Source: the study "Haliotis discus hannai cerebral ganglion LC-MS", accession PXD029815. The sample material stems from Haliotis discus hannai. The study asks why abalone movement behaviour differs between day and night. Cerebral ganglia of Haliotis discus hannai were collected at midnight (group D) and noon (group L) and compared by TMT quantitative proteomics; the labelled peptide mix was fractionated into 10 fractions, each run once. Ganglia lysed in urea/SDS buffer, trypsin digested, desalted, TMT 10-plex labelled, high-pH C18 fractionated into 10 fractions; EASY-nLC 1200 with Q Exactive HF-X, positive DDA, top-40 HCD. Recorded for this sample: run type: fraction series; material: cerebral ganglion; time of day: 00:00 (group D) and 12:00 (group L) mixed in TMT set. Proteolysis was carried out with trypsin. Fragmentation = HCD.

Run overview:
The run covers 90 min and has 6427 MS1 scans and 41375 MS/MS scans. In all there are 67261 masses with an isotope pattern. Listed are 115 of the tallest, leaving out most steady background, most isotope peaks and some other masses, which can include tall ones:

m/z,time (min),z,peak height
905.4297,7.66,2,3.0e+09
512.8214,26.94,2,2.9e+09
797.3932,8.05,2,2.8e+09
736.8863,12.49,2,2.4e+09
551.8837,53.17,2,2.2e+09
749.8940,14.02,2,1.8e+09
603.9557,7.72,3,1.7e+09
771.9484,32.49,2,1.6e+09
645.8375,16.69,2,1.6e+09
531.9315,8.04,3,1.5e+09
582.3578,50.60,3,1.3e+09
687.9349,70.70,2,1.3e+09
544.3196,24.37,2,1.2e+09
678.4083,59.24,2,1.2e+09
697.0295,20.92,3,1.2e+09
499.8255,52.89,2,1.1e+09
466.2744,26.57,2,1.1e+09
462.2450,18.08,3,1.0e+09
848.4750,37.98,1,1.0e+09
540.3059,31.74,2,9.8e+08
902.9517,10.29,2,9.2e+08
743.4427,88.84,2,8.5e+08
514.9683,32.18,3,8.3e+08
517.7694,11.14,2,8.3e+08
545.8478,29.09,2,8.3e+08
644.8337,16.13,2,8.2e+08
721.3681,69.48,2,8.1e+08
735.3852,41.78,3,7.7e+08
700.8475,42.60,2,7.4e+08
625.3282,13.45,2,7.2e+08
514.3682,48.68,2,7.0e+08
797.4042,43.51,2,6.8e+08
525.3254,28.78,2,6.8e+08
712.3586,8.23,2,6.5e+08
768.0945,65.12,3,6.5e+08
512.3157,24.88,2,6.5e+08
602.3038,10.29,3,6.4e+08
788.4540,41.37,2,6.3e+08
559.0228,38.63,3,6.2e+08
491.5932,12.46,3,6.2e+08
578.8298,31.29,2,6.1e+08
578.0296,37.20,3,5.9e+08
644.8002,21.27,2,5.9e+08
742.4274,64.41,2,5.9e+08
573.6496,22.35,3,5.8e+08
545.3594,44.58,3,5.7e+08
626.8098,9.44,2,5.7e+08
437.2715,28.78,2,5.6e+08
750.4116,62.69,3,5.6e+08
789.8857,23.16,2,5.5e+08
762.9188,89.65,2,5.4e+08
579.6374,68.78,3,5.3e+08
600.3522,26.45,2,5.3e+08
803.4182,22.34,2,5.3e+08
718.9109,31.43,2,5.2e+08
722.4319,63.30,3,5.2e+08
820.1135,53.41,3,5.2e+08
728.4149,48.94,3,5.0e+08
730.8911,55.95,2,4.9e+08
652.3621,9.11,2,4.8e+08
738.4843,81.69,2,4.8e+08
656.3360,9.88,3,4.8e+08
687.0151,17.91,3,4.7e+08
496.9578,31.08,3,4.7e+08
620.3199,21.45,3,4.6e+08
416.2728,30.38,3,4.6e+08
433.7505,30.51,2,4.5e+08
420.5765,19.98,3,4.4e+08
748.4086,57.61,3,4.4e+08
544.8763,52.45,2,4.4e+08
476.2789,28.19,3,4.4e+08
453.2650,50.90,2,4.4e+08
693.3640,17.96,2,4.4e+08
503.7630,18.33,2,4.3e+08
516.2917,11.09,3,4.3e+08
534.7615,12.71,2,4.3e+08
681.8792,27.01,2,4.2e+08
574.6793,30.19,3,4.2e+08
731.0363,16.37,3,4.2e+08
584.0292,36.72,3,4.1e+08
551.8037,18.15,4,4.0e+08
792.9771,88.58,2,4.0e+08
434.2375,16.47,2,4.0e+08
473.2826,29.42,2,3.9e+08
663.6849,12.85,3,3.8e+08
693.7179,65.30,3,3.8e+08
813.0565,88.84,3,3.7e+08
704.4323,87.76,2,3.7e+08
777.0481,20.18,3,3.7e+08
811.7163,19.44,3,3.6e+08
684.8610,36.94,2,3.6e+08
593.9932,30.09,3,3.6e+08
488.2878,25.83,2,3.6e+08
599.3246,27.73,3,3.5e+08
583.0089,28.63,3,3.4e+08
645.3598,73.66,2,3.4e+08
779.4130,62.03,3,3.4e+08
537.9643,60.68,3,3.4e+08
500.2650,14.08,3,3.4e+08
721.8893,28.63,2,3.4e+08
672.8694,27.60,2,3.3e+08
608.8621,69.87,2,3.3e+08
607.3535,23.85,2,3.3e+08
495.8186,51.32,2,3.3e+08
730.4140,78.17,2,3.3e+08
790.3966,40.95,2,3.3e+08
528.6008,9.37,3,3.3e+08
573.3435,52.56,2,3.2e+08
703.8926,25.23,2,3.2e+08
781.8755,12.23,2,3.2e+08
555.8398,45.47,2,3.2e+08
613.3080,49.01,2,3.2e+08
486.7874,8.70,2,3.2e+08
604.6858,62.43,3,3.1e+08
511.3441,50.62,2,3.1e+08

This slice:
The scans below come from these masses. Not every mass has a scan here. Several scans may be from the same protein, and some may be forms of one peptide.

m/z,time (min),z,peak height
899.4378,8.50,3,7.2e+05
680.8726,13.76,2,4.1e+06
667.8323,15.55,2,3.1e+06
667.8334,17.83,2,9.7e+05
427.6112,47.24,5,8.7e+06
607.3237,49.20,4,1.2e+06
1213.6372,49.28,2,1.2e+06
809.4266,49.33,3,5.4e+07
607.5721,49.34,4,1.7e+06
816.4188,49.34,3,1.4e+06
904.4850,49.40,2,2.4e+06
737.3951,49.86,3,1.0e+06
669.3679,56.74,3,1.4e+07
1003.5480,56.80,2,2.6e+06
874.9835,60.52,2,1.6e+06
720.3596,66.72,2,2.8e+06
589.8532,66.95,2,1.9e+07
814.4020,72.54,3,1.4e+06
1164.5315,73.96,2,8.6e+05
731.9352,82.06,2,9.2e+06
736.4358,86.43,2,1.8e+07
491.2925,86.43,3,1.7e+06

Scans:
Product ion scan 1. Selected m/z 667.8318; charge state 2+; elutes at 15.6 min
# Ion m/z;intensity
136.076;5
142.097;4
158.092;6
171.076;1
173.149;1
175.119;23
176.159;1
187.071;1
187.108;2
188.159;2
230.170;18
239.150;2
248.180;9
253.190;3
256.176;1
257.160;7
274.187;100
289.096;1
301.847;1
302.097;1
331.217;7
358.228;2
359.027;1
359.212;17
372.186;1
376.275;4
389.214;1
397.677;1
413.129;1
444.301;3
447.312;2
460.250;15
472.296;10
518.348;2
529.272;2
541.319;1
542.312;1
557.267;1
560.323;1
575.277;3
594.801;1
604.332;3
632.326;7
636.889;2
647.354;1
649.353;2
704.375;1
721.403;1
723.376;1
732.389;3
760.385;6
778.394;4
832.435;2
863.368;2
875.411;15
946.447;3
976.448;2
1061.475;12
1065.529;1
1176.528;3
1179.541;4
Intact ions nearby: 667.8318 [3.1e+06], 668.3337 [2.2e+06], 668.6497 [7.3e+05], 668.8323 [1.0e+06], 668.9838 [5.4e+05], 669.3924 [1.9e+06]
Call: [TMT6plex]-ELC[Carbamidomethyl]QN[Deamidated]ADVR, 99%
From: Hemocyanin type 2 (A0A7R6MNQ8, Haliotis discus)
Peak identities: 158.092 [y1-NH3+]; 175.119 [y1+]; 187.071 [internal N[Deamidated]A]; 230.170 [intact tag]; 256.176 [y2-H2O+]; 257.160 [y2-NH3+]; 274.187 [y2+]; 289.096 [internal C[Carbamidomethyl]Q]; 302.097 [internal N[Deamidated]AD]; 331.217 [a1+]; 359.212 [b1+]; 372.186 [y3-NH3+]; 389.214 [y3+]; 444.301 [a2+]; 460.250 [y4+]; 472.296 [b2+]; 557.267 [y5-H2O+]; 575.277 [y5+]; 604.332 [a3+]; 632.326 [b3+]; 732.389 [a4+]; 760.385 [b4+]; 863.368 [y7+]; 875.411 [b5+]; 946.447 [b6+]; 976.448 [y8+]; 1061.475 [b7+]

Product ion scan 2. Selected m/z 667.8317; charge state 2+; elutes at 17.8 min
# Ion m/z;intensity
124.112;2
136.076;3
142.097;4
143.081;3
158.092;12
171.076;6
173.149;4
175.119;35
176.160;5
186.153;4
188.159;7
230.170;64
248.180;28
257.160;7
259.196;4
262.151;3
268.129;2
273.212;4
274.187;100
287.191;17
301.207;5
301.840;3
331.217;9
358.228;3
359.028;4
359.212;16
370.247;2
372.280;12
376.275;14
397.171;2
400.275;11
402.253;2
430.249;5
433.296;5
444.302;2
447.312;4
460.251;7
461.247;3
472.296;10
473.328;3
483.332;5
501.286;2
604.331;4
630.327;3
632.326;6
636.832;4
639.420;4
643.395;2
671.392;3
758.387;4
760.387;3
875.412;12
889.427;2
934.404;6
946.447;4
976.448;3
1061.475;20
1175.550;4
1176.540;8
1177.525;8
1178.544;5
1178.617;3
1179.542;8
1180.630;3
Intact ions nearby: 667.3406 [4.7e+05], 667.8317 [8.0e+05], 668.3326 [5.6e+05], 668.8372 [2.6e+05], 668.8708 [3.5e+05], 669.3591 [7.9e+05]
The same precursor as scan 1, but 2 min later. Recurring here: scan 1's b4+, b5+, b6+, b7+, y1+, y2+, y4+ and y8+.
Call: [TMT6plex]-ELC[Carbamidomethyl]QN[Deamidated]ADVR, 98%
From: Hemocyanin type 2 (A0A7R6MNQ8, Haliotis discus)
Peak identities: 158.092 [y1-NH3+]; 175.119 [y1+]; 230.170 [intact tag]; 257.160 [y2-NH3+]; 274.187 [y2+]; 331.217 [a1+]; 359.212 [b1+]; 444.302 [a2+]; 460.251 [y4+]; 472.296 [b2+]; 604.331 [a3+]; 632.326 [b3+]; 760.387 [b4+]; 875.412 [b5+]; 946.447 [b6+]; 976.448 [y8+]; 1061.475 [b7+]

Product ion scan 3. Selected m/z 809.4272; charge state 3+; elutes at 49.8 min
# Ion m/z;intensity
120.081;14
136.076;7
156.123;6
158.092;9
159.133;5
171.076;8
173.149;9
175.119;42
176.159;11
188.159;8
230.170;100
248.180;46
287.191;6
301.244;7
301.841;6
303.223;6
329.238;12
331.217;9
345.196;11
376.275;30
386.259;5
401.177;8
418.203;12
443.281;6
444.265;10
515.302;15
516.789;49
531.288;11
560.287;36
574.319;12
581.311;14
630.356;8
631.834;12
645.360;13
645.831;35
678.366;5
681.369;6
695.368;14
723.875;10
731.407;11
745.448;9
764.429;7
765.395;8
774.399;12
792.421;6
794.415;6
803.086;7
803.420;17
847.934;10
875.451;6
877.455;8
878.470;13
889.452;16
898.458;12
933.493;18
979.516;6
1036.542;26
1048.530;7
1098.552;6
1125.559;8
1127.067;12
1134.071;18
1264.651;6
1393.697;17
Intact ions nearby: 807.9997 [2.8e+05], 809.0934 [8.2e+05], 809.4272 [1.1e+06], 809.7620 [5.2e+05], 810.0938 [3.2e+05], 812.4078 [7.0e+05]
Call: [TMT6plex]-TNDK[TMT6plex]DEEVGTFTVLGGER selected as M+1, 99%
From: Hemocyanin type 2 (A0A7R6MNQ8, Haliotis discus)
Peak identities: 120.081 [immonium F]; 158.092 [y1-NH3+]; 175.119 [y1+]; 230.170 [intact tag]; 303.223 [a1+]; 331.217 [b1+]; 401.177 [y4-NH3+]; 418.203 [y4+]; 516.789 [b5++]; 531.288 [y5+]; 560.287 [b3+]; 581.311 [b6++]; 630.356 [y6+]; 645.831 [b7++]; 695.368 [b8++]; 723.875 [b9++]; 731.407 [y7+]; 765.395 [b10-H2O++]; 774.399 [b10++]; 803.086 [prec-H2O+++]; 803.420 [prec-NH3+++]; 847.934 [b11++]; 878.470 [y8+]; 889.452 [b12-H2O++]; 898.458 [b12++]; 933.493 [y15++]; 979.516 [y9+]; 1036.542 [y10+]; 1264.651 [y12+]; 1393.697 [y13+]

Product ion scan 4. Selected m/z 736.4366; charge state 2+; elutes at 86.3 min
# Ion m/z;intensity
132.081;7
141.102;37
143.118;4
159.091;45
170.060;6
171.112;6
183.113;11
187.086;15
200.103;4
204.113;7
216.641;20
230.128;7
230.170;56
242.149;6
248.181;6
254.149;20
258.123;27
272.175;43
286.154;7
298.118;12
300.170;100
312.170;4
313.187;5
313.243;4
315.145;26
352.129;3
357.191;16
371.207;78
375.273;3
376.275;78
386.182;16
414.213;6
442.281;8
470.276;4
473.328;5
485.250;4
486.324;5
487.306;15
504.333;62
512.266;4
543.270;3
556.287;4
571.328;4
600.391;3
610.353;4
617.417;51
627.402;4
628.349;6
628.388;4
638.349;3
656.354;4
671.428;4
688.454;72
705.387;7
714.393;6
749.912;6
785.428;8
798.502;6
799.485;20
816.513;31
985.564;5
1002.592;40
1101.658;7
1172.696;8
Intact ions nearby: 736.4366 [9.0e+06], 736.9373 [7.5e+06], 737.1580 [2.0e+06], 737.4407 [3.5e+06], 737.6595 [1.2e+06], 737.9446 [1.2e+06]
Call: IWAVWQALQK[TMT6plex], 99%
From: Hemocyanin type 2 (A0A7R6MNQ8, Haliotis discus)
Peak identities: 143.118 [internal AV-CO]; 159.091 [immonium W]; 171.112 [internal AV]; 200.103 [internal QA]; 230.128 [internal WA-CO]; 230.170 [intact tag]; 242.149 [internal LQ]; 258.123 [internal WA]; 272.175 [a2+]; 286.154 [internal VW]; 300.170 [b2+]; 313.187 [internal QAL]; 315.145 [internal WQ]; 357.191 [internal WAV]; 371.207 [b3+]; 376.275 [y1+]; 386.182 [internal WQA]; 414.213 [internal VWQ]; 442.281 [a4+]; 470.276 [b4+]; 485.250 [internal AVWQ]; 486.324 [y2-H2O+]; 487.306 [y2-NH3+]; 504.333 [y2+]; 543.270 [internal WAVW]; 600.391 [y3-NH3+]; 617.417 [y3+]; 638.349 [b5-H2O+]; 656.354 [b5+]; 671.428 [y4-NH3+]; 688.454 [y4+]; 799.485 [y5-NH3+]; 816.513 [y5+]; 985.564 [y6-NH3+]; 1002.592 [y6+]; 1101.658 [y7+]; 1172.696 [y8+]

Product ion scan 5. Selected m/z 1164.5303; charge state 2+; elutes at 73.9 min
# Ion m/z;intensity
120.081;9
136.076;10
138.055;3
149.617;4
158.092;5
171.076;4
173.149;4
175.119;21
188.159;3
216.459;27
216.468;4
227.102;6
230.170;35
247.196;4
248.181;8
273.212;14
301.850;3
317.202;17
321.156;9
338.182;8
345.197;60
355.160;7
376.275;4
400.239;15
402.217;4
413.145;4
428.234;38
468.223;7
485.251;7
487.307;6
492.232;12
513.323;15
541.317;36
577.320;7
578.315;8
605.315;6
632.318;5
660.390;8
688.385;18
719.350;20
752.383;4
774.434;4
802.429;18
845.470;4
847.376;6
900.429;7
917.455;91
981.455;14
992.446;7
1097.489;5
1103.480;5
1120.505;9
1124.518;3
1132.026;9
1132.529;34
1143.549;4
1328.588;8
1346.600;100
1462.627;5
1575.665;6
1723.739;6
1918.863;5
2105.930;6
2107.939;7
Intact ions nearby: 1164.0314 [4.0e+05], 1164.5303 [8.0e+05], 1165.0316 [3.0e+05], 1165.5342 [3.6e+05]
Call: [TMT6plex]-DM[Oxidation]LFNDPEQGSESFFYR selected as M+1, 99%
From: Hemocyanin type 2 (A0A7R6MNQ8, Haliotis discus)
Peak identities: 120.081 [immonium F]; 136.076 [immonium Y]; 158.092 [y1-NH3+]; 175.119 [y1+]; 227.102 [internal PE]; 230.170 [intact tag]; 317.202 [a1+]; 321.156 [y2-NH3+]; 338.182 [y2+]; 345.197 [b1+]; 355.160 [internal PEQ]; 428.234 [b2-CH4SO+]; 468.223 [y3-NH3+]; 485.251 [y3+]; 492.232 [b2+]; 541.317 [b3-CH4SO+]; 577.320 [a3+]; 605.315 [b3+]; 632.318 [y4+]; 688.385 [b4-CH4SO+]; 719.350 [y5+]; 752.383 [b4+]; 802.429 [b5-CH4SO+]; 917.455 [b6-CH4SO+]; 981.455 [b6+]; 992.446 [y8+]; 1103.480 [y9-NH3+]; 1120.505 [y9+]; 1132.026 [prec-CH4SO++]; 1132.529 [prec-CH4SO++ iso1]; 1143.549 [b8-CH4SO+]; 1328.588 [y11-H2O+]; 1346.600 [y11+]; 1462.627 [b11-NH3+]; 1575.665 [y13+]; 1918.863 [y16-CH4SO+]

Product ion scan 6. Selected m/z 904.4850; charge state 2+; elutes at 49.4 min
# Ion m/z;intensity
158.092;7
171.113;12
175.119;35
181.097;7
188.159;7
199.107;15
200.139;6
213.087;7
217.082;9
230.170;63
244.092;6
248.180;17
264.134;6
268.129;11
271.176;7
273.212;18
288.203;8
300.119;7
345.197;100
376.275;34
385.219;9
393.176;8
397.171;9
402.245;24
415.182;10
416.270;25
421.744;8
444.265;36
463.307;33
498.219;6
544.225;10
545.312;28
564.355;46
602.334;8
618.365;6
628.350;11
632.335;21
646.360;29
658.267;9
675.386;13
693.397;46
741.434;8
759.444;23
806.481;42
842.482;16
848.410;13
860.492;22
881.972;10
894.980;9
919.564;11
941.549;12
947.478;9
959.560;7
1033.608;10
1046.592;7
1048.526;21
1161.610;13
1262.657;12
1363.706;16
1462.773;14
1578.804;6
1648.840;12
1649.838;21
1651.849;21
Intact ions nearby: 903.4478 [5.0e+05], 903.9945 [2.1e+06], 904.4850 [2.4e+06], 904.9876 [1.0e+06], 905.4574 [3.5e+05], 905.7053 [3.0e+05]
Call: [TMT6plex]-DVTTLTVSETENLR selected as M+1, 99%
From: Hemocyanin type 2 (A0A7R6MNQ8, Haliotis discus)
Peak identities: 158.092 [y1-NH3+]; 175.119 [y1+]; 217.082 [internal SE]; 230.170 [intact tag]; 244.092 [internal EN]; 271.176 [y2-NH3+]; 288.203 [y2+]; 345.197 [b1+]; 385.219 [y3-NH3+]; 402.245 [y3+]; 416.270 [a2+]; 444.265 [b2+]; 545.312 [b3+]; 618.365 [a4+]; 628.350 [b4-H2O+]; 632.335 [y5+]; 646.360 [b4+]; 741.434 [b5-H2O+]; 759.444 [b5+]; 842.482 [b6-H2O+]; 848.410 [y7+]; 860.492 [b6+]; 894.980 [prec-H2O++]; 941.549 [b7-H2O+]; 947.478 [y8+]; 959.560 [b7+]; 1046.592 [b8+]; 1048.526 [y9+]; 1161.610 [y10+]; 1262.657 [y11+]; 1363.706 [y12+]; 1462.773 [y13+]

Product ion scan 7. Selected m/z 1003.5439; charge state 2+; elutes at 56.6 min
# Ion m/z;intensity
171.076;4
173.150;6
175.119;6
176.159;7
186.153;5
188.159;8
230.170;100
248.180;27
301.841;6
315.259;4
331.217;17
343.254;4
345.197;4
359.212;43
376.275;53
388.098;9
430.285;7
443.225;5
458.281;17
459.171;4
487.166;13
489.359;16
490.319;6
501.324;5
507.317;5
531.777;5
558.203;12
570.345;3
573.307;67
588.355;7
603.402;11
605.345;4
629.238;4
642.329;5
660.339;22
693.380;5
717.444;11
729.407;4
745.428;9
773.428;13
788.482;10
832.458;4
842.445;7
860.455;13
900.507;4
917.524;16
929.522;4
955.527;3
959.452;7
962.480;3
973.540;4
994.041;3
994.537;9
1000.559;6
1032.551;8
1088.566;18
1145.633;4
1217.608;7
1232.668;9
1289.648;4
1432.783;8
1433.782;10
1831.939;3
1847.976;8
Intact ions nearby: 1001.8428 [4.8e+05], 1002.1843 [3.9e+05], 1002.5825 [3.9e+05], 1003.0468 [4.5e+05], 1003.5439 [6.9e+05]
Call: [TMT6plex]-EVDSLSLDEANNLK[TMT6plex] selected as M+1, 99%
From: Hemocyanin type 2 (A0A7R6MNQ8, Haliotis discus)
Peak identities: 230.170 [intact tag]; 331.217 [a1+]; 359.212 [b1+]; 376.275 [y1+]; 430.285 [a2+]; 458.281 [b2+]; 489.359 [y2+]; 573.307 [b3+]; 603.402 [y3+]; 642.329 [b4-H2O+]; 660.339 [b4+]; 717.444 [y4+]; 745.428 [a5+]; 773.428 [b5+]; 788.482 [y5+]; 832.458 [a6+]; 842.445 [b6-H2O+]; 860.455 [b6+]; 917.524 [y6+]; 955.527 [b7-H2O+]; 973.540 [b7+]; 994.041 [prec-H2O++]; 994.537 [prec-NH3++]; 1032.551 [y7+]; 1088.566 [b8+]; 1145.633 [y8+]; 1217.608 [b9+]; 1232.668 [y9+]; 1432.783 [y11+]; 1433.782 [y11+ iso1]

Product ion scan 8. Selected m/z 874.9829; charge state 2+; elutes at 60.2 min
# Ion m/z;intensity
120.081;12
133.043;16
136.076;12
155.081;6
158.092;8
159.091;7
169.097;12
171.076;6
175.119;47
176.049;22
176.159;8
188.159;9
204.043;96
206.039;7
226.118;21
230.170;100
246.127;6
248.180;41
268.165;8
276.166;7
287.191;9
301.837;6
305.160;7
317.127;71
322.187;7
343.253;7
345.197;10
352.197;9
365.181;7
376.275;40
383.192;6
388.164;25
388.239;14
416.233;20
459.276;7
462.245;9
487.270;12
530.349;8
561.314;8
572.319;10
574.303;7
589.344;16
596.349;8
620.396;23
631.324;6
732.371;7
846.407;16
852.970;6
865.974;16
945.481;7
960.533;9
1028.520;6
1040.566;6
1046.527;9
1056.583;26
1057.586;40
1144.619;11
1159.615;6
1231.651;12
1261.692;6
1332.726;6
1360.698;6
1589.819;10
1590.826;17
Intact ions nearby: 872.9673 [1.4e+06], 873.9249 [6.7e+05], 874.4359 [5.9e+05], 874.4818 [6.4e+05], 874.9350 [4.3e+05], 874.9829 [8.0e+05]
Call: [TMT6plex]-GEASGTNVTLPAVFR selected as M+1, 99%
From: Large ribosomal subunit protein uL4 (RPL4, A0A0H4PJQ9, Haliotis discus)
Peak identities: 120.081 [immonium F]; 158.092 [y1-NH3+]; 175.119 [y1+]; 230.170 [intact tag]; 268.165 [internal PAV]; 287.191 [b1+]; 305.160 [y2-NH3+]; 322.187 [y2+]; 388.239 [a2+]; 416.233 [b2+]; 459.276 [a3+]; 487.270 [b3+]; 572.319 [y5-NH3+]; 574.303 [b4+]; 589.344 [y5+]; 631.324 [b5+]; 732.371 [b6+]; 846.407 [b7+]; 945.481 [b8+]; 1028.520 [b9-H2O+]; 1046.527 [b9+]; 1159.615 [b10+]; 1261.692 [y12+]; 1332.726 [y13+]

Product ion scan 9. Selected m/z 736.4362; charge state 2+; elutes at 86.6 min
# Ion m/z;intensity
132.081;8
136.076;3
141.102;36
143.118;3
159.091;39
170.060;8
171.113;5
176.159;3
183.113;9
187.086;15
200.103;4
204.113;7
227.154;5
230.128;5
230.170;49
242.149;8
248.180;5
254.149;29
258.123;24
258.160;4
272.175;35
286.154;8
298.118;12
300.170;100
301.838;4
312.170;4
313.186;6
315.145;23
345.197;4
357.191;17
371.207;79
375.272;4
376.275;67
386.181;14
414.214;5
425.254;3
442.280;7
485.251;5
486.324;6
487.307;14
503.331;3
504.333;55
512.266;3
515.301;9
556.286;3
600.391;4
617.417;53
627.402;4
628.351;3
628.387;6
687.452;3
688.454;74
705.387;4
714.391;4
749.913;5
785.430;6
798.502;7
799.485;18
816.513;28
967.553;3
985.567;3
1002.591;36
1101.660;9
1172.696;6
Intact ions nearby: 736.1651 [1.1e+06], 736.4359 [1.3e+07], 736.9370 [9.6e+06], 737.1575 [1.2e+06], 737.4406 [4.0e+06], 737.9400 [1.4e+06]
Same precursor as scan 4 and at about the same time. Recurring here: scan 4's y1+, y2+, y3+, y4+, y5+, y6+, y7+ and y8+.
Call: IWAVWQALQK[TMT6plex], 99%
From: Hemocyanin type 2 (A0A7R6MNQ8, Haliotis discus)
Peak identities: 143.118 [internal AV-CO]; 159.091 [immonium W]; 171.113 [internal AV]; 200.103 [internal QA]; 230.128 [internal WA-CO]; 230.170 [intact tag]; 242.149 [internal LQ]; 258.123 [internal WA]; 258.160 [internal VW-CO]; 272.175 [a2+]; 286.154 [internal VW]; 300.170 [b2+]; 313.186 [internal QAL]; 315.145 [internal WQ]; 357.191 [internal WAV]; 371.207 [b3+]; 376.275 [y1+]; 386.181 [internal WQA]; 414.214 [internal VWQ]; 485.251 [internal AVWQ]; 486.324 [y2-H2O+]; 487.307 [y2-NH3+]; 504.333 [y2+]; 600.391 [y3-NH3+]; 617.417 [y3+]; 688.454 [y4+]; 799.485 [y5-NH3+]; 816.513 [y5+]; 985.567 [y6-NH3+]; 1002.591 [y6+]; 1101.660 [y7+]; 1172.696 [y8+]

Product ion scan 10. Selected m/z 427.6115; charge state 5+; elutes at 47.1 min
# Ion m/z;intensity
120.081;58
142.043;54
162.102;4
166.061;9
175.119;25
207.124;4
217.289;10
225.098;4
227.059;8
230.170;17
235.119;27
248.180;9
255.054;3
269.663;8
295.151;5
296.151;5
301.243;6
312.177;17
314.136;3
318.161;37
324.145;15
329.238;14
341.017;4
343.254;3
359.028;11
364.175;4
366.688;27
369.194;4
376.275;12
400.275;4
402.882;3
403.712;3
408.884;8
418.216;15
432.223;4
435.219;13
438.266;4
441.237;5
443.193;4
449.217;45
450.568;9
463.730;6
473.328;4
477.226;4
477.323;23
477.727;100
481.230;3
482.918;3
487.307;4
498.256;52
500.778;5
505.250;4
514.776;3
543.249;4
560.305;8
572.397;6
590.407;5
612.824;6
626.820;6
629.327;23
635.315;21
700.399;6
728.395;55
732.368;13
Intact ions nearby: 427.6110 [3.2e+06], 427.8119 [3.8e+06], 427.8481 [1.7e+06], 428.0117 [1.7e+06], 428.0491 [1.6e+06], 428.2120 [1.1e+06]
Call: [TMT6plex]-PC[Carbamidomethyl]C[Carbamidomethyl]VHGMAIFPHWHR, 75%
From: Hemocyanin type 2 (A0A7R6MNQ8, Haliotis discus), if the peptide is right
Peak identities: 120.081 [immonium F]; 175.119 [y1+]; 230.170 [intact tag]; 295.151 [y2-NH3+]; 312.177 [y2+]; 318.161 [y4++]; 366.688 [y5++]; 481.230 [y3-NH3+]; 498.256 [y3+]; 635.315 [y4+]; 732.368 [y5+]

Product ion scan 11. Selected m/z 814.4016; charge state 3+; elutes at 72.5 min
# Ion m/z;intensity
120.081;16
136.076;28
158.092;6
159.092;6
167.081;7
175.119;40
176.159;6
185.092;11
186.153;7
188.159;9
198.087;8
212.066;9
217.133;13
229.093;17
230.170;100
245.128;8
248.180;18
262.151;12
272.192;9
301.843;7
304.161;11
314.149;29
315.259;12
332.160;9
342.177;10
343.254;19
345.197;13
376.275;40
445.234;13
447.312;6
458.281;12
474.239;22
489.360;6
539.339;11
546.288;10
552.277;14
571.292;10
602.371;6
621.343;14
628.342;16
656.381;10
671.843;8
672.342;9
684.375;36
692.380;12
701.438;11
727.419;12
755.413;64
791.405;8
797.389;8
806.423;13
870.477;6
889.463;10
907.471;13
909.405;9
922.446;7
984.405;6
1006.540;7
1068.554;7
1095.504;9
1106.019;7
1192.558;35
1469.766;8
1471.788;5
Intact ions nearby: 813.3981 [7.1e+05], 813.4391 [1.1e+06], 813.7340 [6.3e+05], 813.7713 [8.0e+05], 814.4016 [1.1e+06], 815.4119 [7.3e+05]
Call: [TMT6plex]-DEPLAPFSYPSVNQDEFTR, 99%
From: Hemocyanin type 2 (A0A7R6MNQ8, Haliotis discus)
Peak identities: 120.081 [immonium F]; 136.076 [immonium Y]; 158.092 [y1-NH3+]; 175.119 [y1+]; 230.170 [intact tag]; 314.149 [internal PFS-H2O]; 332.160 [internal PFS]; 342.177 [internal VNQ]; 345.197 [b1+]; 474.239 [b2+]; 552.277 [y4+]; 571.292 [b3+]; 656.381 [a4+]; 684.375 [b4+]; 727.419 [a5+]; 755.413 [b5+]; 909.405 [y7+]; 1068.554 [b8-H2O+]; 1095.504 [y9+]; 1192.558 [y10+]

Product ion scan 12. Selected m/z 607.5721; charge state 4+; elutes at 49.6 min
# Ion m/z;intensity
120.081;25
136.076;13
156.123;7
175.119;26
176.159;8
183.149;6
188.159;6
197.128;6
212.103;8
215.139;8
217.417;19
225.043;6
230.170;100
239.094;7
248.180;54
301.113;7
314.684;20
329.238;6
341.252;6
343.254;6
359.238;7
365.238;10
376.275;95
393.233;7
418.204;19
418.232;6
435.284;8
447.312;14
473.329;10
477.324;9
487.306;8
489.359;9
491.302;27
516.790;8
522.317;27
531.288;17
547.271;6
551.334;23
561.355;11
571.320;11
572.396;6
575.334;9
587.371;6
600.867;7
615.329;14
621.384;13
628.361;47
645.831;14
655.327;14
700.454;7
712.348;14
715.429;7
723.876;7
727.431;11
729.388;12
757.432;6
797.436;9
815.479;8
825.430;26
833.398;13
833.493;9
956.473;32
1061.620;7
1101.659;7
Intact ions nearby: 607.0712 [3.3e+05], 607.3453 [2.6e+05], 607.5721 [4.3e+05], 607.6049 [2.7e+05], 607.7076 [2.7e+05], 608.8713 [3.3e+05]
Call: [TMT6plex]-TNDK[TMT6plex]DEEVGTFTVLGGER selected as M+2, 85%
From: Hemocyanin type 2 (A0A7R6MNQ8, Haliotis discus)
Peak identities: 120.081 [immonium F]; 175.119 [y1+]; 230.170 [intact tag]; 418.204 [y4+]; 516.790 [b5++]; 531.288 [y5+]; 645.831 [b7++]; 723.876 [b9++]

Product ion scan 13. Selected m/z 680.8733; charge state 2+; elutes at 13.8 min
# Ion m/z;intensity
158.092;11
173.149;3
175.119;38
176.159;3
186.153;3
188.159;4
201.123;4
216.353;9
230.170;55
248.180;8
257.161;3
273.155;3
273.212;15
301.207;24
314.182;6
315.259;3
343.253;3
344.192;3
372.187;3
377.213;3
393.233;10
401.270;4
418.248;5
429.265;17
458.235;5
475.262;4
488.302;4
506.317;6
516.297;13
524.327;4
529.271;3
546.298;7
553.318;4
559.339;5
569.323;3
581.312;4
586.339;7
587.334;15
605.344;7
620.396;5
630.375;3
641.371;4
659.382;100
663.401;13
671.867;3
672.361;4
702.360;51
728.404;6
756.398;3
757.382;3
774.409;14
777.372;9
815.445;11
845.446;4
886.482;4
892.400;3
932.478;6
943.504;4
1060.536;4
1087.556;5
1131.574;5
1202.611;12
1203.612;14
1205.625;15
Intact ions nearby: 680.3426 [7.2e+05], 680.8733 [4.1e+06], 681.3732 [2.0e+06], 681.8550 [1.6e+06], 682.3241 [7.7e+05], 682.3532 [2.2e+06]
Call: [TMT6plex]-AQSAN[Deamidated]IAGSGVR, 99%
From: Hemocyanin type 2 (A0A7R6MNQ8, Haliotis discus)
Peak identities: 158.092 [y1-NH3+]; 175.119 [y1+]; 230.170 [intact tag]; 257.161 [y2-NH3+]; 273.212 [a1+]; 301.207 [b1+]; 314.182 [y3-NH3+]; 401.270 [a2+]; 429.265 [b2+]; 458.235 [y5-NH3+]; 475.262 [y5+]; 488.302 [a3+]; 516.297 [b3+]; 529.271 [y6-NH3+]; 546.298 [y6+]; 559.339 [a4+]; 569.323 [b4-H2O+]; 587.334 [b4+]; 641.371 [y7-H2O+]; 659.382 [y7+]; 671.867 [prec-H2O++]; 672.361 [prec-NH3++]; 702.360 [b5+]; 756.398 [y8-H2O+]; 757.382 [y8-NH3+]; 774.409 [y8+]; 815.445 [b6+]; 845.446 [y9+]; 886.482 [b7+]; 932.478 [y10+]; 943.504 [b8+]; 1060.536 [y11+]; 1087.556 [b10+]

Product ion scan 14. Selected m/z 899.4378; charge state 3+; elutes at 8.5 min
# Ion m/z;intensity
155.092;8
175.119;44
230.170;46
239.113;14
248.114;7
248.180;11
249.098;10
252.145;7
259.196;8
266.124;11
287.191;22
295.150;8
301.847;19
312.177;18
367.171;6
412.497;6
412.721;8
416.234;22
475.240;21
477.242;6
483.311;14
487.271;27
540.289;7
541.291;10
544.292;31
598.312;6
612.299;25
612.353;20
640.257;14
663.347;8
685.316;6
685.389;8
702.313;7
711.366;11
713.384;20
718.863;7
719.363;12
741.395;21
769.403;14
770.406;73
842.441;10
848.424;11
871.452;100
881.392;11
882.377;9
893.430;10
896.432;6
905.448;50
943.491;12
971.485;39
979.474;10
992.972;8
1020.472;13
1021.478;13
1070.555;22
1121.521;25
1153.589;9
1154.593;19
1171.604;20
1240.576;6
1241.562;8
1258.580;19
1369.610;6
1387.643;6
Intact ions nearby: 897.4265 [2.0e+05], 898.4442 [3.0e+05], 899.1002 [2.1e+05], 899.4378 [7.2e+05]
Call: [TMT6plex]-GPVEETEVTHQHTDGHVHYHR selected as M+2, 98%
From: Hemocyanin type 2 (A0A7R6MNQ8, Haliotis discus)
Peak identities: 175.119 [y1+]; 230.170 [intact tag]; 239.113 [internal TH]; 259.196 [a1+]; 266.124 [internal HQ]; 287.191 [b1+]; 295.150 [y2-NH3+]; 312.177 [y2+]; 367.171 [internal THQ]; 475.240 [y3+]; 483.311 [b3+]; 612.299 [y4+]; 612.353 [b4+]; 685.316 [y11-NH3++]; 711.366 [y5+]; 718.863 [b11++]; 719.363 [b11++ iso1]; 741.395 [b5+]; 842.441 [b6+]; 848.424 [y6+]; 905.448 [y7+]; 943.491 [a7+]; 971.485 [b7+]; 1020.472 [y8+]; 1021.478 [y8+ iso1]; 1070.555 [b8+]; 1121.521 [y9+]; 1153.589 [b9-H2O+]; 1154.593 [b9-H2O+ iso1]; 1171.604 [b9+]; 1240.576 [y10-H2O+]; 1241.562 [y10-NH3+]; 1258.580 [y10+]; 1369.610 [y11-NH3+]

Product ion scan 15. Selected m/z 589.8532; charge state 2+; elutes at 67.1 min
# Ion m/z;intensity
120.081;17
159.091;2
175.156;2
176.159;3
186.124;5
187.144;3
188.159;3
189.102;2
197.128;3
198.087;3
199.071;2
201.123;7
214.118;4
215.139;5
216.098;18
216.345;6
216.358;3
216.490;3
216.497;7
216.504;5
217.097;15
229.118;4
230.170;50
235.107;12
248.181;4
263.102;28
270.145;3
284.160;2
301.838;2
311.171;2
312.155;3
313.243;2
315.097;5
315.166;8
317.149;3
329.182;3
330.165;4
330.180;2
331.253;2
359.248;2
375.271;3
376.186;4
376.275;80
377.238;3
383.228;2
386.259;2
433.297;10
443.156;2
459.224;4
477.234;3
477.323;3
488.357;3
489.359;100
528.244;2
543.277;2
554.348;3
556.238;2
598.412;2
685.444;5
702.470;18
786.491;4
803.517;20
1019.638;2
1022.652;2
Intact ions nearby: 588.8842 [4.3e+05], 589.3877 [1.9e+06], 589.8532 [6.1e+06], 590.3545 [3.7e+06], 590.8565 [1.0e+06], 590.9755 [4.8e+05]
Call: FDITNVLK[TMT6plex], 95%
From: Hemocyanin type 2 (A0A7R6MNQ8, Haliotis discus)
Peak identities: 120.081 [immonium F]; 186.124 [internal NV-CO]; 187.144 [internal IT-CO]; 197.128 [internal IT-H2O]; 198.087 [internal TN-H2O]; 201.123 [internal DI-CO]; 214.118 [internal NV]; 215.139 [internal IT]; 216.098 [internal TN]; 229.118 [internal DI]; 230.170 [intact tag]; 235.107 [a2+]; 263.102 [b2+]; 311.171 [internal ITN-H2O]; 312.155 [internal DIT-H2O]; 315.166 [internal TNV]; 329.182 [internal ITN]; 330.165 [internal DIT]; 359.248 [y1-NH3+]; 376.186 [b3+]; 376.275 [y1+]; 459.224 [b4-H2O+]; 477.234 [b4+]; 489.359 [y2+]; 685.444 [y4-NH3+]; 702.470 [y4+]; 786.491 [y5-NH3+]; 803.517 [y5+]

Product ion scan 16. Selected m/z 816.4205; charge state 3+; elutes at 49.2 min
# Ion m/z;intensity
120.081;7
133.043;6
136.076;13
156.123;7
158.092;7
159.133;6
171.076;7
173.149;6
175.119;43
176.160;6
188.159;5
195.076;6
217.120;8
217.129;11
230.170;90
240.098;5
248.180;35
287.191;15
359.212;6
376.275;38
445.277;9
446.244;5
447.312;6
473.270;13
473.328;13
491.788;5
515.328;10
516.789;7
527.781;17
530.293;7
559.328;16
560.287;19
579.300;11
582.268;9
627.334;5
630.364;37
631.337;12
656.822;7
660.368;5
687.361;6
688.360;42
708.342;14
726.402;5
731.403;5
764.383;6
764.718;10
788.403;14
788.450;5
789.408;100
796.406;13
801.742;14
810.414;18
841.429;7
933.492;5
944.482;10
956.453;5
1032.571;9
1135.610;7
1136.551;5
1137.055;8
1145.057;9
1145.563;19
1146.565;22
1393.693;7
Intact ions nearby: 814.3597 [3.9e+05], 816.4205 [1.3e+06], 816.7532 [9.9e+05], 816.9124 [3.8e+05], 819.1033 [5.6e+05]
Call: [TMT6plex]-TNDK[TMT6plex]DEEVGTFTVLGGER plus a sodium ion in place of a proton (+21.982 Da), site not determined, 40%
From: Hemocyanin type 2 (A0A7R6MNQ8, Haliotis discus), if the peptide is right
Peak identities: 120.081 [immonium F]; 158.092 [y1-NH3+]; 175.119 [y1+]; 230.170 [intact tag]; 516.789 [b5++]; 560.287 [b3+]; 656.822 [b7++]; 708.342 [y13++]; 731.403 [y7+]; 810.414 [prec-H2O+++]; 944.482 [y15++]; 1032.571 [b5+]; 1135.610 [y11+]; 1393.693 [b8-H2O+]

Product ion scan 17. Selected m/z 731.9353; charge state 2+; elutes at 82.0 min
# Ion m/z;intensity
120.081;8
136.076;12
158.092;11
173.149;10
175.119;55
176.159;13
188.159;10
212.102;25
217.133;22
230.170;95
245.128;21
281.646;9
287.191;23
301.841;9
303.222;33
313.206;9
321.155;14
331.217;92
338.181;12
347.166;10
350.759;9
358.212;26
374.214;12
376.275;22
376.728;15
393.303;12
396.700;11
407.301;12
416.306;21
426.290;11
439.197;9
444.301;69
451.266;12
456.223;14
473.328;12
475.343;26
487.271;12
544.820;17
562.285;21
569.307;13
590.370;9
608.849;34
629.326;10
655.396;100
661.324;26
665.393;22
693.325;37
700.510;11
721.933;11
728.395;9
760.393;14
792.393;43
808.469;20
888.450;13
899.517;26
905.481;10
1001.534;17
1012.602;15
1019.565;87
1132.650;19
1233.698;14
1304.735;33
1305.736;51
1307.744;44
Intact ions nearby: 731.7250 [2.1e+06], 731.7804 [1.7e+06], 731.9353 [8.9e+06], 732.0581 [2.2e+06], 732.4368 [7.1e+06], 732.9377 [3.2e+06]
Call: [TMT6plex]-TLPNPFIIYR, 99%
From: Hemocyanin type 2 (A0A7R6MNQ8, Haliotis discus)
Peak identities: 120.081 [immonium F]; 136.076 [immonium Y]; 158.092 [y1-NH3+]; 175.119 [y1+]; 212.102 [internal PN]; 217.133 [internal PF-CO]; 230.170 [intact tag]; 245.128 [internal PF]; 303.222 [a1+]; 321.155 [y2-NH3+]; 331.217 [b1+]; 338.181 [y2+]; 358.212 [internal PFI]; 416.306 [a2+]; 426.290 [b2-H2O+]; 444.301 [b2+]; 451.266 [y3+]; 456.223 [internal PNPF]; 569.307 [internal PNPFI]; 655.396 [b4+]; 808.469 [y6+]; 899.517 [b6+]; 905.481 [y7-NH3+]; 1012.602 [b7+]; 1019.565 [y8+]; 1132.650 [y9+]

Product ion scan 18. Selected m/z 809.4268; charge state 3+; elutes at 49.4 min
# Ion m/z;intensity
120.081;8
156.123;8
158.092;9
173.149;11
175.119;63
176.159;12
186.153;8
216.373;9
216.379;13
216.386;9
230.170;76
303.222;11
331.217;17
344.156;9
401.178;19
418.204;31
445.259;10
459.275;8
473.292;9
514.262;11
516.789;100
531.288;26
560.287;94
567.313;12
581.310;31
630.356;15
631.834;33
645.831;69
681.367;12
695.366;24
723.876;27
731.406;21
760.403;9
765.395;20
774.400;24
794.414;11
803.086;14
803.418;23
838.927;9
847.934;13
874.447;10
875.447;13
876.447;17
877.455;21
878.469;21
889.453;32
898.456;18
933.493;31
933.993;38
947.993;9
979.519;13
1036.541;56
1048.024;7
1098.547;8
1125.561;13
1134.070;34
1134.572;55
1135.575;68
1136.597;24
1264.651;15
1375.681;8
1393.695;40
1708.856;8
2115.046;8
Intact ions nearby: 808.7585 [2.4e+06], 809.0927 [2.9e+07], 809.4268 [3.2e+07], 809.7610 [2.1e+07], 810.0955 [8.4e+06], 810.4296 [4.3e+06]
Call: [TMT6plex]-TNDK[TMT6plex]DEEVGTFTVLGGER selected as M+1, 99%
From: Hemocyanin type 2 (A0A7R6MNQ8, Haliotis discus)
Peak identities: 120.081 [immonium F]; 158.092 [y1-NH3+]; 175.119 [y1+]; 230.170 [intact tag]; 303.222 [a1+]; 331.217 [b1+]; 344.156 [y3-NH3+]; 401.178 [y4-NH3+]; 418.204 [y4+]; 445.259 [b2+]; 459.275 [b4++]; 473.292 [internal DK[TMT6plex]]; 514.262 [y5-NH3+]; 516.789 [b5++]; 531.288 [y5+]; 560.287 [b3+]; 581.310 [b6++]; 630.356 [y6+]; 645.831 [b7++]; 695.366 [b8++]; 723.876 [b9++]; 731.406 [y7+]; 765.395 [b10-H2O++]; 774.400 [b10++]; 803.086 [prec-H2O+++]; 803.418 [prec-NH3+++]; 838.927 [b11-H2O++]; 847.934 [b11++]; 878.469 [y8+]; 889.453 [b12-H2O++]; 898.456 [b12++]; 933.493 [y15++]; 933.993 [y15++ iso1]; 947.993 [b13++]; 979.519 [y9+]; 1036.541 [y10+]; 1048.024 [y17++]; 1264.651 [y12+]; 1375.681 [y13-H2O+]; 1393.695 [y13+]

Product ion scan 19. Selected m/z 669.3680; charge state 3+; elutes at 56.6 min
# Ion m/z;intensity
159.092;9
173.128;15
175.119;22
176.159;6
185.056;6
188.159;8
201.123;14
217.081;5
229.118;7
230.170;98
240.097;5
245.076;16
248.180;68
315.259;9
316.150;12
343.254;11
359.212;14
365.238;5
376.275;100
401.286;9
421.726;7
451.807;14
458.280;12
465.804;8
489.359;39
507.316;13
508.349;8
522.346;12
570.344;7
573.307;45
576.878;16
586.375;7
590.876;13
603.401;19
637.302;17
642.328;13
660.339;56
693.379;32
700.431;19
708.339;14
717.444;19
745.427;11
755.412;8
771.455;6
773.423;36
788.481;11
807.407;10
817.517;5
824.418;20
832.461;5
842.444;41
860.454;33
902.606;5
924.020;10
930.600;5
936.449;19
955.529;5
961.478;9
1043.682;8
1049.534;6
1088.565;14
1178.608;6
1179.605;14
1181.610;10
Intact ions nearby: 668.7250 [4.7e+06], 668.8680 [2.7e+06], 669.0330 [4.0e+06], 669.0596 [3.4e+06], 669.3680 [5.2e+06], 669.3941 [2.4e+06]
Call: [TMT6plex]-EVDSLSLDEANNLK[TMT6plex] selected as M+1, 99%
From: Hemocyanin type 2 (A0A7R6MNQ8, Haliotis discus)
Peak identities: 173.128 [internal SL-CO]; 201.123 [internal SL]; 217.081 [internal DE-CO]; 229.118 [internal LD]; 230.170 [intact tag]; 245.076 [internal DE]; 316.150 [internal DSL]; 359.212 [b1+]; 376.275 [y1+]; 458.280 [b2+]; 489.359 [y2+]; 573.307 [b3+]; 586.375 [y3-NH3+]; 603.401 [y3+]; 642.328 [b4-H2O+]; 660.339 [b4+]; 717.444 [y4+]; 745.427 [a5+]; 755.412 [b5-H2O+]; 771.455 [y5-NH3+]; 773.423 [b5+]; 788.481 [y5+]; 832.461 [a6+]; 842.444 [b6-H2O+]; 860.454 [b6+]; 955.529 [b7-H2O+]; 1088.565 [b8+]

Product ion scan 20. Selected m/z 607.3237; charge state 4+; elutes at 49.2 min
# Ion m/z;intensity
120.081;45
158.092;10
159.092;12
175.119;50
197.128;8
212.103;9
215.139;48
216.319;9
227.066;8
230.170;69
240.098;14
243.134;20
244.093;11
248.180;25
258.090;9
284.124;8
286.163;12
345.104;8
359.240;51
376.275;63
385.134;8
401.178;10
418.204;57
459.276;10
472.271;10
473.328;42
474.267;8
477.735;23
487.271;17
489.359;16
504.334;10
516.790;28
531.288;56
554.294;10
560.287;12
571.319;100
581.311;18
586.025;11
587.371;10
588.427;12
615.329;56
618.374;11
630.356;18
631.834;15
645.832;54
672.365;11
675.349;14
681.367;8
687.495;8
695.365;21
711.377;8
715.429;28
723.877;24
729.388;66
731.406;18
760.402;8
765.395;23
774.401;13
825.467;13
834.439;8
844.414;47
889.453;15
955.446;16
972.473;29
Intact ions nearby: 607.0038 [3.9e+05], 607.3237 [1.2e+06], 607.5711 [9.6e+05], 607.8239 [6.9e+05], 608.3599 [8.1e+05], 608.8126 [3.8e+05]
Call: [TMT6plex]-TNDK[TMT6plex]DEEVGTFTVLGGER selected as M+1, 99%
From: Hemocyanin type 2 (A0A7R6MNQ8, Haliotis discus)
Peak identities: 120.081 [immonium F]; 158.092 [y1-NH3+]; 175.119 [y1+]; 230.170 [intact tag]; 244.093 [internal GGE]; 401.178 [y4-NH3+]; 418.204 [y4+]; 459.276 [b4++]; 516.790 [b5++]; 531.288 [y5+]; 560.287 [b3+]; 581.311 [b6++]; 630.356 [y6+]; 645.832 [b7++]; 695.365 [b8++]; 723.877 [b9++]; 731.406 [y7+]; 765.395 [b10-H2O++]; 774.401 [b10++]; 889.453 [b12-H2O++]

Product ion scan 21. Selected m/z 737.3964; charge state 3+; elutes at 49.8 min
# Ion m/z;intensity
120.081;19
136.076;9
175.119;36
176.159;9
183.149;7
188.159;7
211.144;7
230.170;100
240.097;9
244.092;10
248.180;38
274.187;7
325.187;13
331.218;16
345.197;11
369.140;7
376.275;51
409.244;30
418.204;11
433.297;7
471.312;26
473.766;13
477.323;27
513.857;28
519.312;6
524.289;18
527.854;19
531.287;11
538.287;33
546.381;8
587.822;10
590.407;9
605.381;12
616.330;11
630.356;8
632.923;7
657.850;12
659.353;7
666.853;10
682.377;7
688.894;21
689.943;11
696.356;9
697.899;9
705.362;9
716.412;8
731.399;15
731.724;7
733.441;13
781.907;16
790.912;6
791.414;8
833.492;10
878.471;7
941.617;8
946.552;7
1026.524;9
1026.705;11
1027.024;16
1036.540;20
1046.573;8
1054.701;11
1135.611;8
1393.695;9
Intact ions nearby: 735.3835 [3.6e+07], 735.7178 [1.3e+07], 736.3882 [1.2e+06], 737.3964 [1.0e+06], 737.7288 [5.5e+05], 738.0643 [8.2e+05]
Call: [TMT6plex]-DK[TMT6plex]DEEVGTFTVLGGER, 99%
From: Hemocyanin type 2 (A0A7R6MNQ8, Haliotis discus)
Peak identities: 120.081 [immonium F]; 175.119 [y1+]; 230.170 [intact tag]; 244.092 [internal GGE]; 345.197 [b1+]; 409.244 [b3++]; 418.204 [y4+]; 473.766 [b4++]; 531.287 [y5+]; 538.287 [b5++]; 587.822 [b6++]; 616.330 [b7++]; 630.356 [y6+]; 657.850 [b8-H2O++]; 666.853 [b8++]; 731.399 [y7+]; 731.724 [prec-NH3+++]; 781.907 [b10-H2O++]; 790.912 [b10++]; 791.414 [b10++ iso1]; 878.471 [y8+]; 1036.540 [y10+]; 1135.611 [y11+]; 1393.695 [y13+]

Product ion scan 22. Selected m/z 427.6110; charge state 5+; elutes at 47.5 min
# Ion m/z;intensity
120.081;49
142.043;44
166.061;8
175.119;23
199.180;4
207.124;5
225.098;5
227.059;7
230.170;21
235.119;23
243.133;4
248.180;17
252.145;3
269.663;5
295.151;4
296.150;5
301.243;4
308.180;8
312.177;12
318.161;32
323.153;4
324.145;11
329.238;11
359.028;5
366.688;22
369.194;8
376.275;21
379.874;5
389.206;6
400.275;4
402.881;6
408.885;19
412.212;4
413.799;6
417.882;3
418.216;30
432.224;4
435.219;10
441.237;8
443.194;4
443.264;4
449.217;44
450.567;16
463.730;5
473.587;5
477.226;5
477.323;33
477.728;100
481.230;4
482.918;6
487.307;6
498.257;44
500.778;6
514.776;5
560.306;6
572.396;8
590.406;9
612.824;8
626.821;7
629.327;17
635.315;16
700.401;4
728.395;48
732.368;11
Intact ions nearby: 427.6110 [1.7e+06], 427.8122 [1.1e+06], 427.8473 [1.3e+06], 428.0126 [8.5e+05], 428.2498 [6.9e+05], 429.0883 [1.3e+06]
Call: [TMT6plex]-PC[Carbamidomethyl]C[Carbamidomethyl]VHGMAIFPHWHR, 80%
From: Hemocyanin type 2 (A0A7R6MNQ8, Haliotis discus), if the peptide is right
Peak identities: 120.081 [immonium F]; 175.119 [y1+]; 230.170 [intact tag]; 295.151 [y2-NH3+]; 312.177 [y2+]; 318.161 [y4++]; 366.688 [y5++]; 417.882 [y10+++]; 481.230 [y3-NH3+]; 498.257 [y3+]; 635.315 [y4+]; 732.368 [y5+]

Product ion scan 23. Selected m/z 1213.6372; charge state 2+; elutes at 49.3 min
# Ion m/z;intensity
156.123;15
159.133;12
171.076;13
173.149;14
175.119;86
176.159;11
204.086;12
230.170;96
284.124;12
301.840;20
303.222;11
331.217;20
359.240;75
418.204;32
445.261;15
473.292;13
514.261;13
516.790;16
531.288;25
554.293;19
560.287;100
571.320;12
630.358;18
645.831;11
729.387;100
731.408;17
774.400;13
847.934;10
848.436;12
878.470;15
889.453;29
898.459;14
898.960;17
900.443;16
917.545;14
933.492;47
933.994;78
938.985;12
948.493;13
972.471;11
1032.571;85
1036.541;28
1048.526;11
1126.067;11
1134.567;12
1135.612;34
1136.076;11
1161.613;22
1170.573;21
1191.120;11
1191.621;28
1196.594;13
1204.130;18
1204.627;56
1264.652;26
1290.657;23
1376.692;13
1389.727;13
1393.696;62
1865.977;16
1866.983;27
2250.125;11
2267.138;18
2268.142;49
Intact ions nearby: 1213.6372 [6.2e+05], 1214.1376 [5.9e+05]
Call: [TMT6plex]-TNDK[TMT6plex]DEEVGTFTVLGGER selected as M+1, 99%
From: Hemocyanin type 2 (A0A7R6MNQ8, Haliotis discus)
Peak identities: 175.119 [y1+]; 230.170 [intact tag]; 303.222 [a1+]; 331.217 [b1+]; 418.204 [y4+]; 445.261 [b2+]; 473.292 [internal DK[TMT6plex]]; 514.261 [y5-NH3+]; 531.288 [y5+]; 560.287 [b3+]; 630.358 [y6+]; 731.408 [y7+]; 774.400 [b10++]; 847.934 [b11++]; 848.436 [b11++ iso1]; 878.470 [y8+]; 889.453 [b12-H2O++]; 898.459 [b12++]; 898.960 [b12++ iso1]; 917.545 [b4+]; 933.492 [y15++]; 933.994 [y15++ iso1]; 938.985 [b13-H2O++]; 1032.571 [b5+]; 1036.541 [y10+]; 1126.067 [b17++]; 1135.612 [y11+]; 1161.613 [b6+]; 1204.130 [prec-H2O++]; 1204.627 [prec-NH3++]; 1264.652 [y12+]; 1290.657 [b7+]; 1389.727 [b8+]; 1393.696 [y13+]; 1865.977 [y15+]; 1866.983 [y15+ iso1]

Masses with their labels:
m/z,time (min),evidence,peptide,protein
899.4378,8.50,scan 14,[TMT6plex]-GPVEETEVTHQHTDGHVHYHR selected as M+2,Hemocyanin type 2 (A0A7R6MNQ8)
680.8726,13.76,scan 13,[TMT6plex]-AQSAN[Deamidated]IAGSGVR,Hemocyanin type 2 (A0A7R6MNQ8)
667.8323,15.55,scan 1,[TMT6plex]-ELC[Carbamidomethyl]QN[Deamidated]ADVR,Hemocyanin type 2 (A0A7R6MNQ8)
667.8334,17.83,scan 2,[TMT6plex]-ELC[Carbamidomethyl]QN[Deamidated]ADVR,Hemocyanin type 2 (A0A7R6MNQ8)
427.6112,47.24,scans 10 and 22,[TMT6plex]-PC[Carbamidomethyl]C[Carbamidomethyl]VHGMAIFPHWHR (uncertain),"Hemocyanin type 2 (A0A7R6MNQ8), if the peptide is right"
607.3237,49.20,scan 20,[TMT6plex]-TNDK[TMT6plex]DEEVGTFTVLGGER selected as M+1,Hemocyanin type 2 (A0A7R6MNQ8)
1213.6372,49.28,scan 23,[TMT6plex]-TNDK[TMT6plex]DEEVGTFTVLGGER selected as M+1,Hemocyanin type 2 (A0A7R6MNQ8)
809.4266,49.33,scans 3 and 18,[TMT6plex]-TNDK[TMT6plex]DEEVGTFTVLGGER selected as M+1,Hemocyanin type 2 (A0A7R6MNQ8)
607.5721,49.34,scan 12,[TMT6plex]-TNDK[TMT6plex]DEEVGTFTVLGGER selected as M+2,Hemocyanin type 2 (A0A7R6MNQ8)
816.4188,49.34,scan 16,[TMT6plex]-TNDK[TMT6plex]DEEVGTFTVLGGER + a sodium ion in place of a proton (+21.982 Da) (site open) (only a guess),"Hemocyanin type 2 (A0A7R6MNQ8), if the peptide is right"
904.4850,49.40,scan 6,[TMT6plex]-DVTTLTVSETENLR selected as M+1,Hemocyanin type 2 (A0A7R6MNQ8)
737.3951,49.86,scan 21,[TMT6plex]-DK[TMT6plex]DEEVGTFTVLGGER,Hemocyanin type 2 (A0A7R6MNQ8)
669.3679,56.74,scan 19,[TMT6plex]-EVDSLSLDEANNLK[TMT6plex] selected as M+1,Hemocyanin type 2 (A0A7R6MNQ8)
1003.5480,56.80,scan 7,[TMT6plex]-EVDSLSLDEANNLK[TMT6plex] selected as M+1,Hemocyanin type 2 (A0A7R6MNQ8)
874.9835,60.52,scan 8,[TMT6plex]-GEASGTNVTLPAVFR selected as M+1,RPL4
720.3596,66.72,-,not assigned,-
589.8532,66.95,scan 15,FDITNVLK[TMT6plex],Hemocyanin type 2 (A0A7R6MNQ8)
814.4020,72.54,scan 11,[TMT6plex]-DEPLAPFSYPSVNQDEFTR,Hemocyanin type 2 (A0A7R6MNQ8)
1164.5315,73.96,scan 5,[TMT6plex]-DM[Oxidation]LFNDPEQGSESFFYR selected as M+1,Hemocyanin type 2 (A0A7R6MNQ8)
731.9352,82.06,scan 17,[TMT6plex]-TLPNPFIIYR,Hemocyanin type 2 (A0A7R6MNQ8)
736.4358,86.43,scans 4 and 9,IWAVWQALQK[TMT6plex],Hemocyanin type 2 (A0A7R6MNQ8)
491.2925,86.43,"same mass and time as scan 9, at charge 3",IWAVWQALQK[TMT6plex],Hemocyanin type 2 (A0A7R6MNQ8)

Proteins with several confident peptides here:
- Scans 1, 2, 3, 4, 5, 6, 7, 9, 11, 12, 13, 14, 15, 17, 18, 19, 20, 21 and 23: 12 peptides of Hemocyanin type 2 (A0A7R6MNQ8, Haliotis discus). These scans cover residues 2414-2421, 2474-2485, 2487-2500, 2611-2627, 2686-2695, 2874-2894, 2896-2909, 3123-3141, 3206-3223, 3269-3278 and 3365-3373 of its 3426 residues. Scans 10, 16 and 22 may belong here too.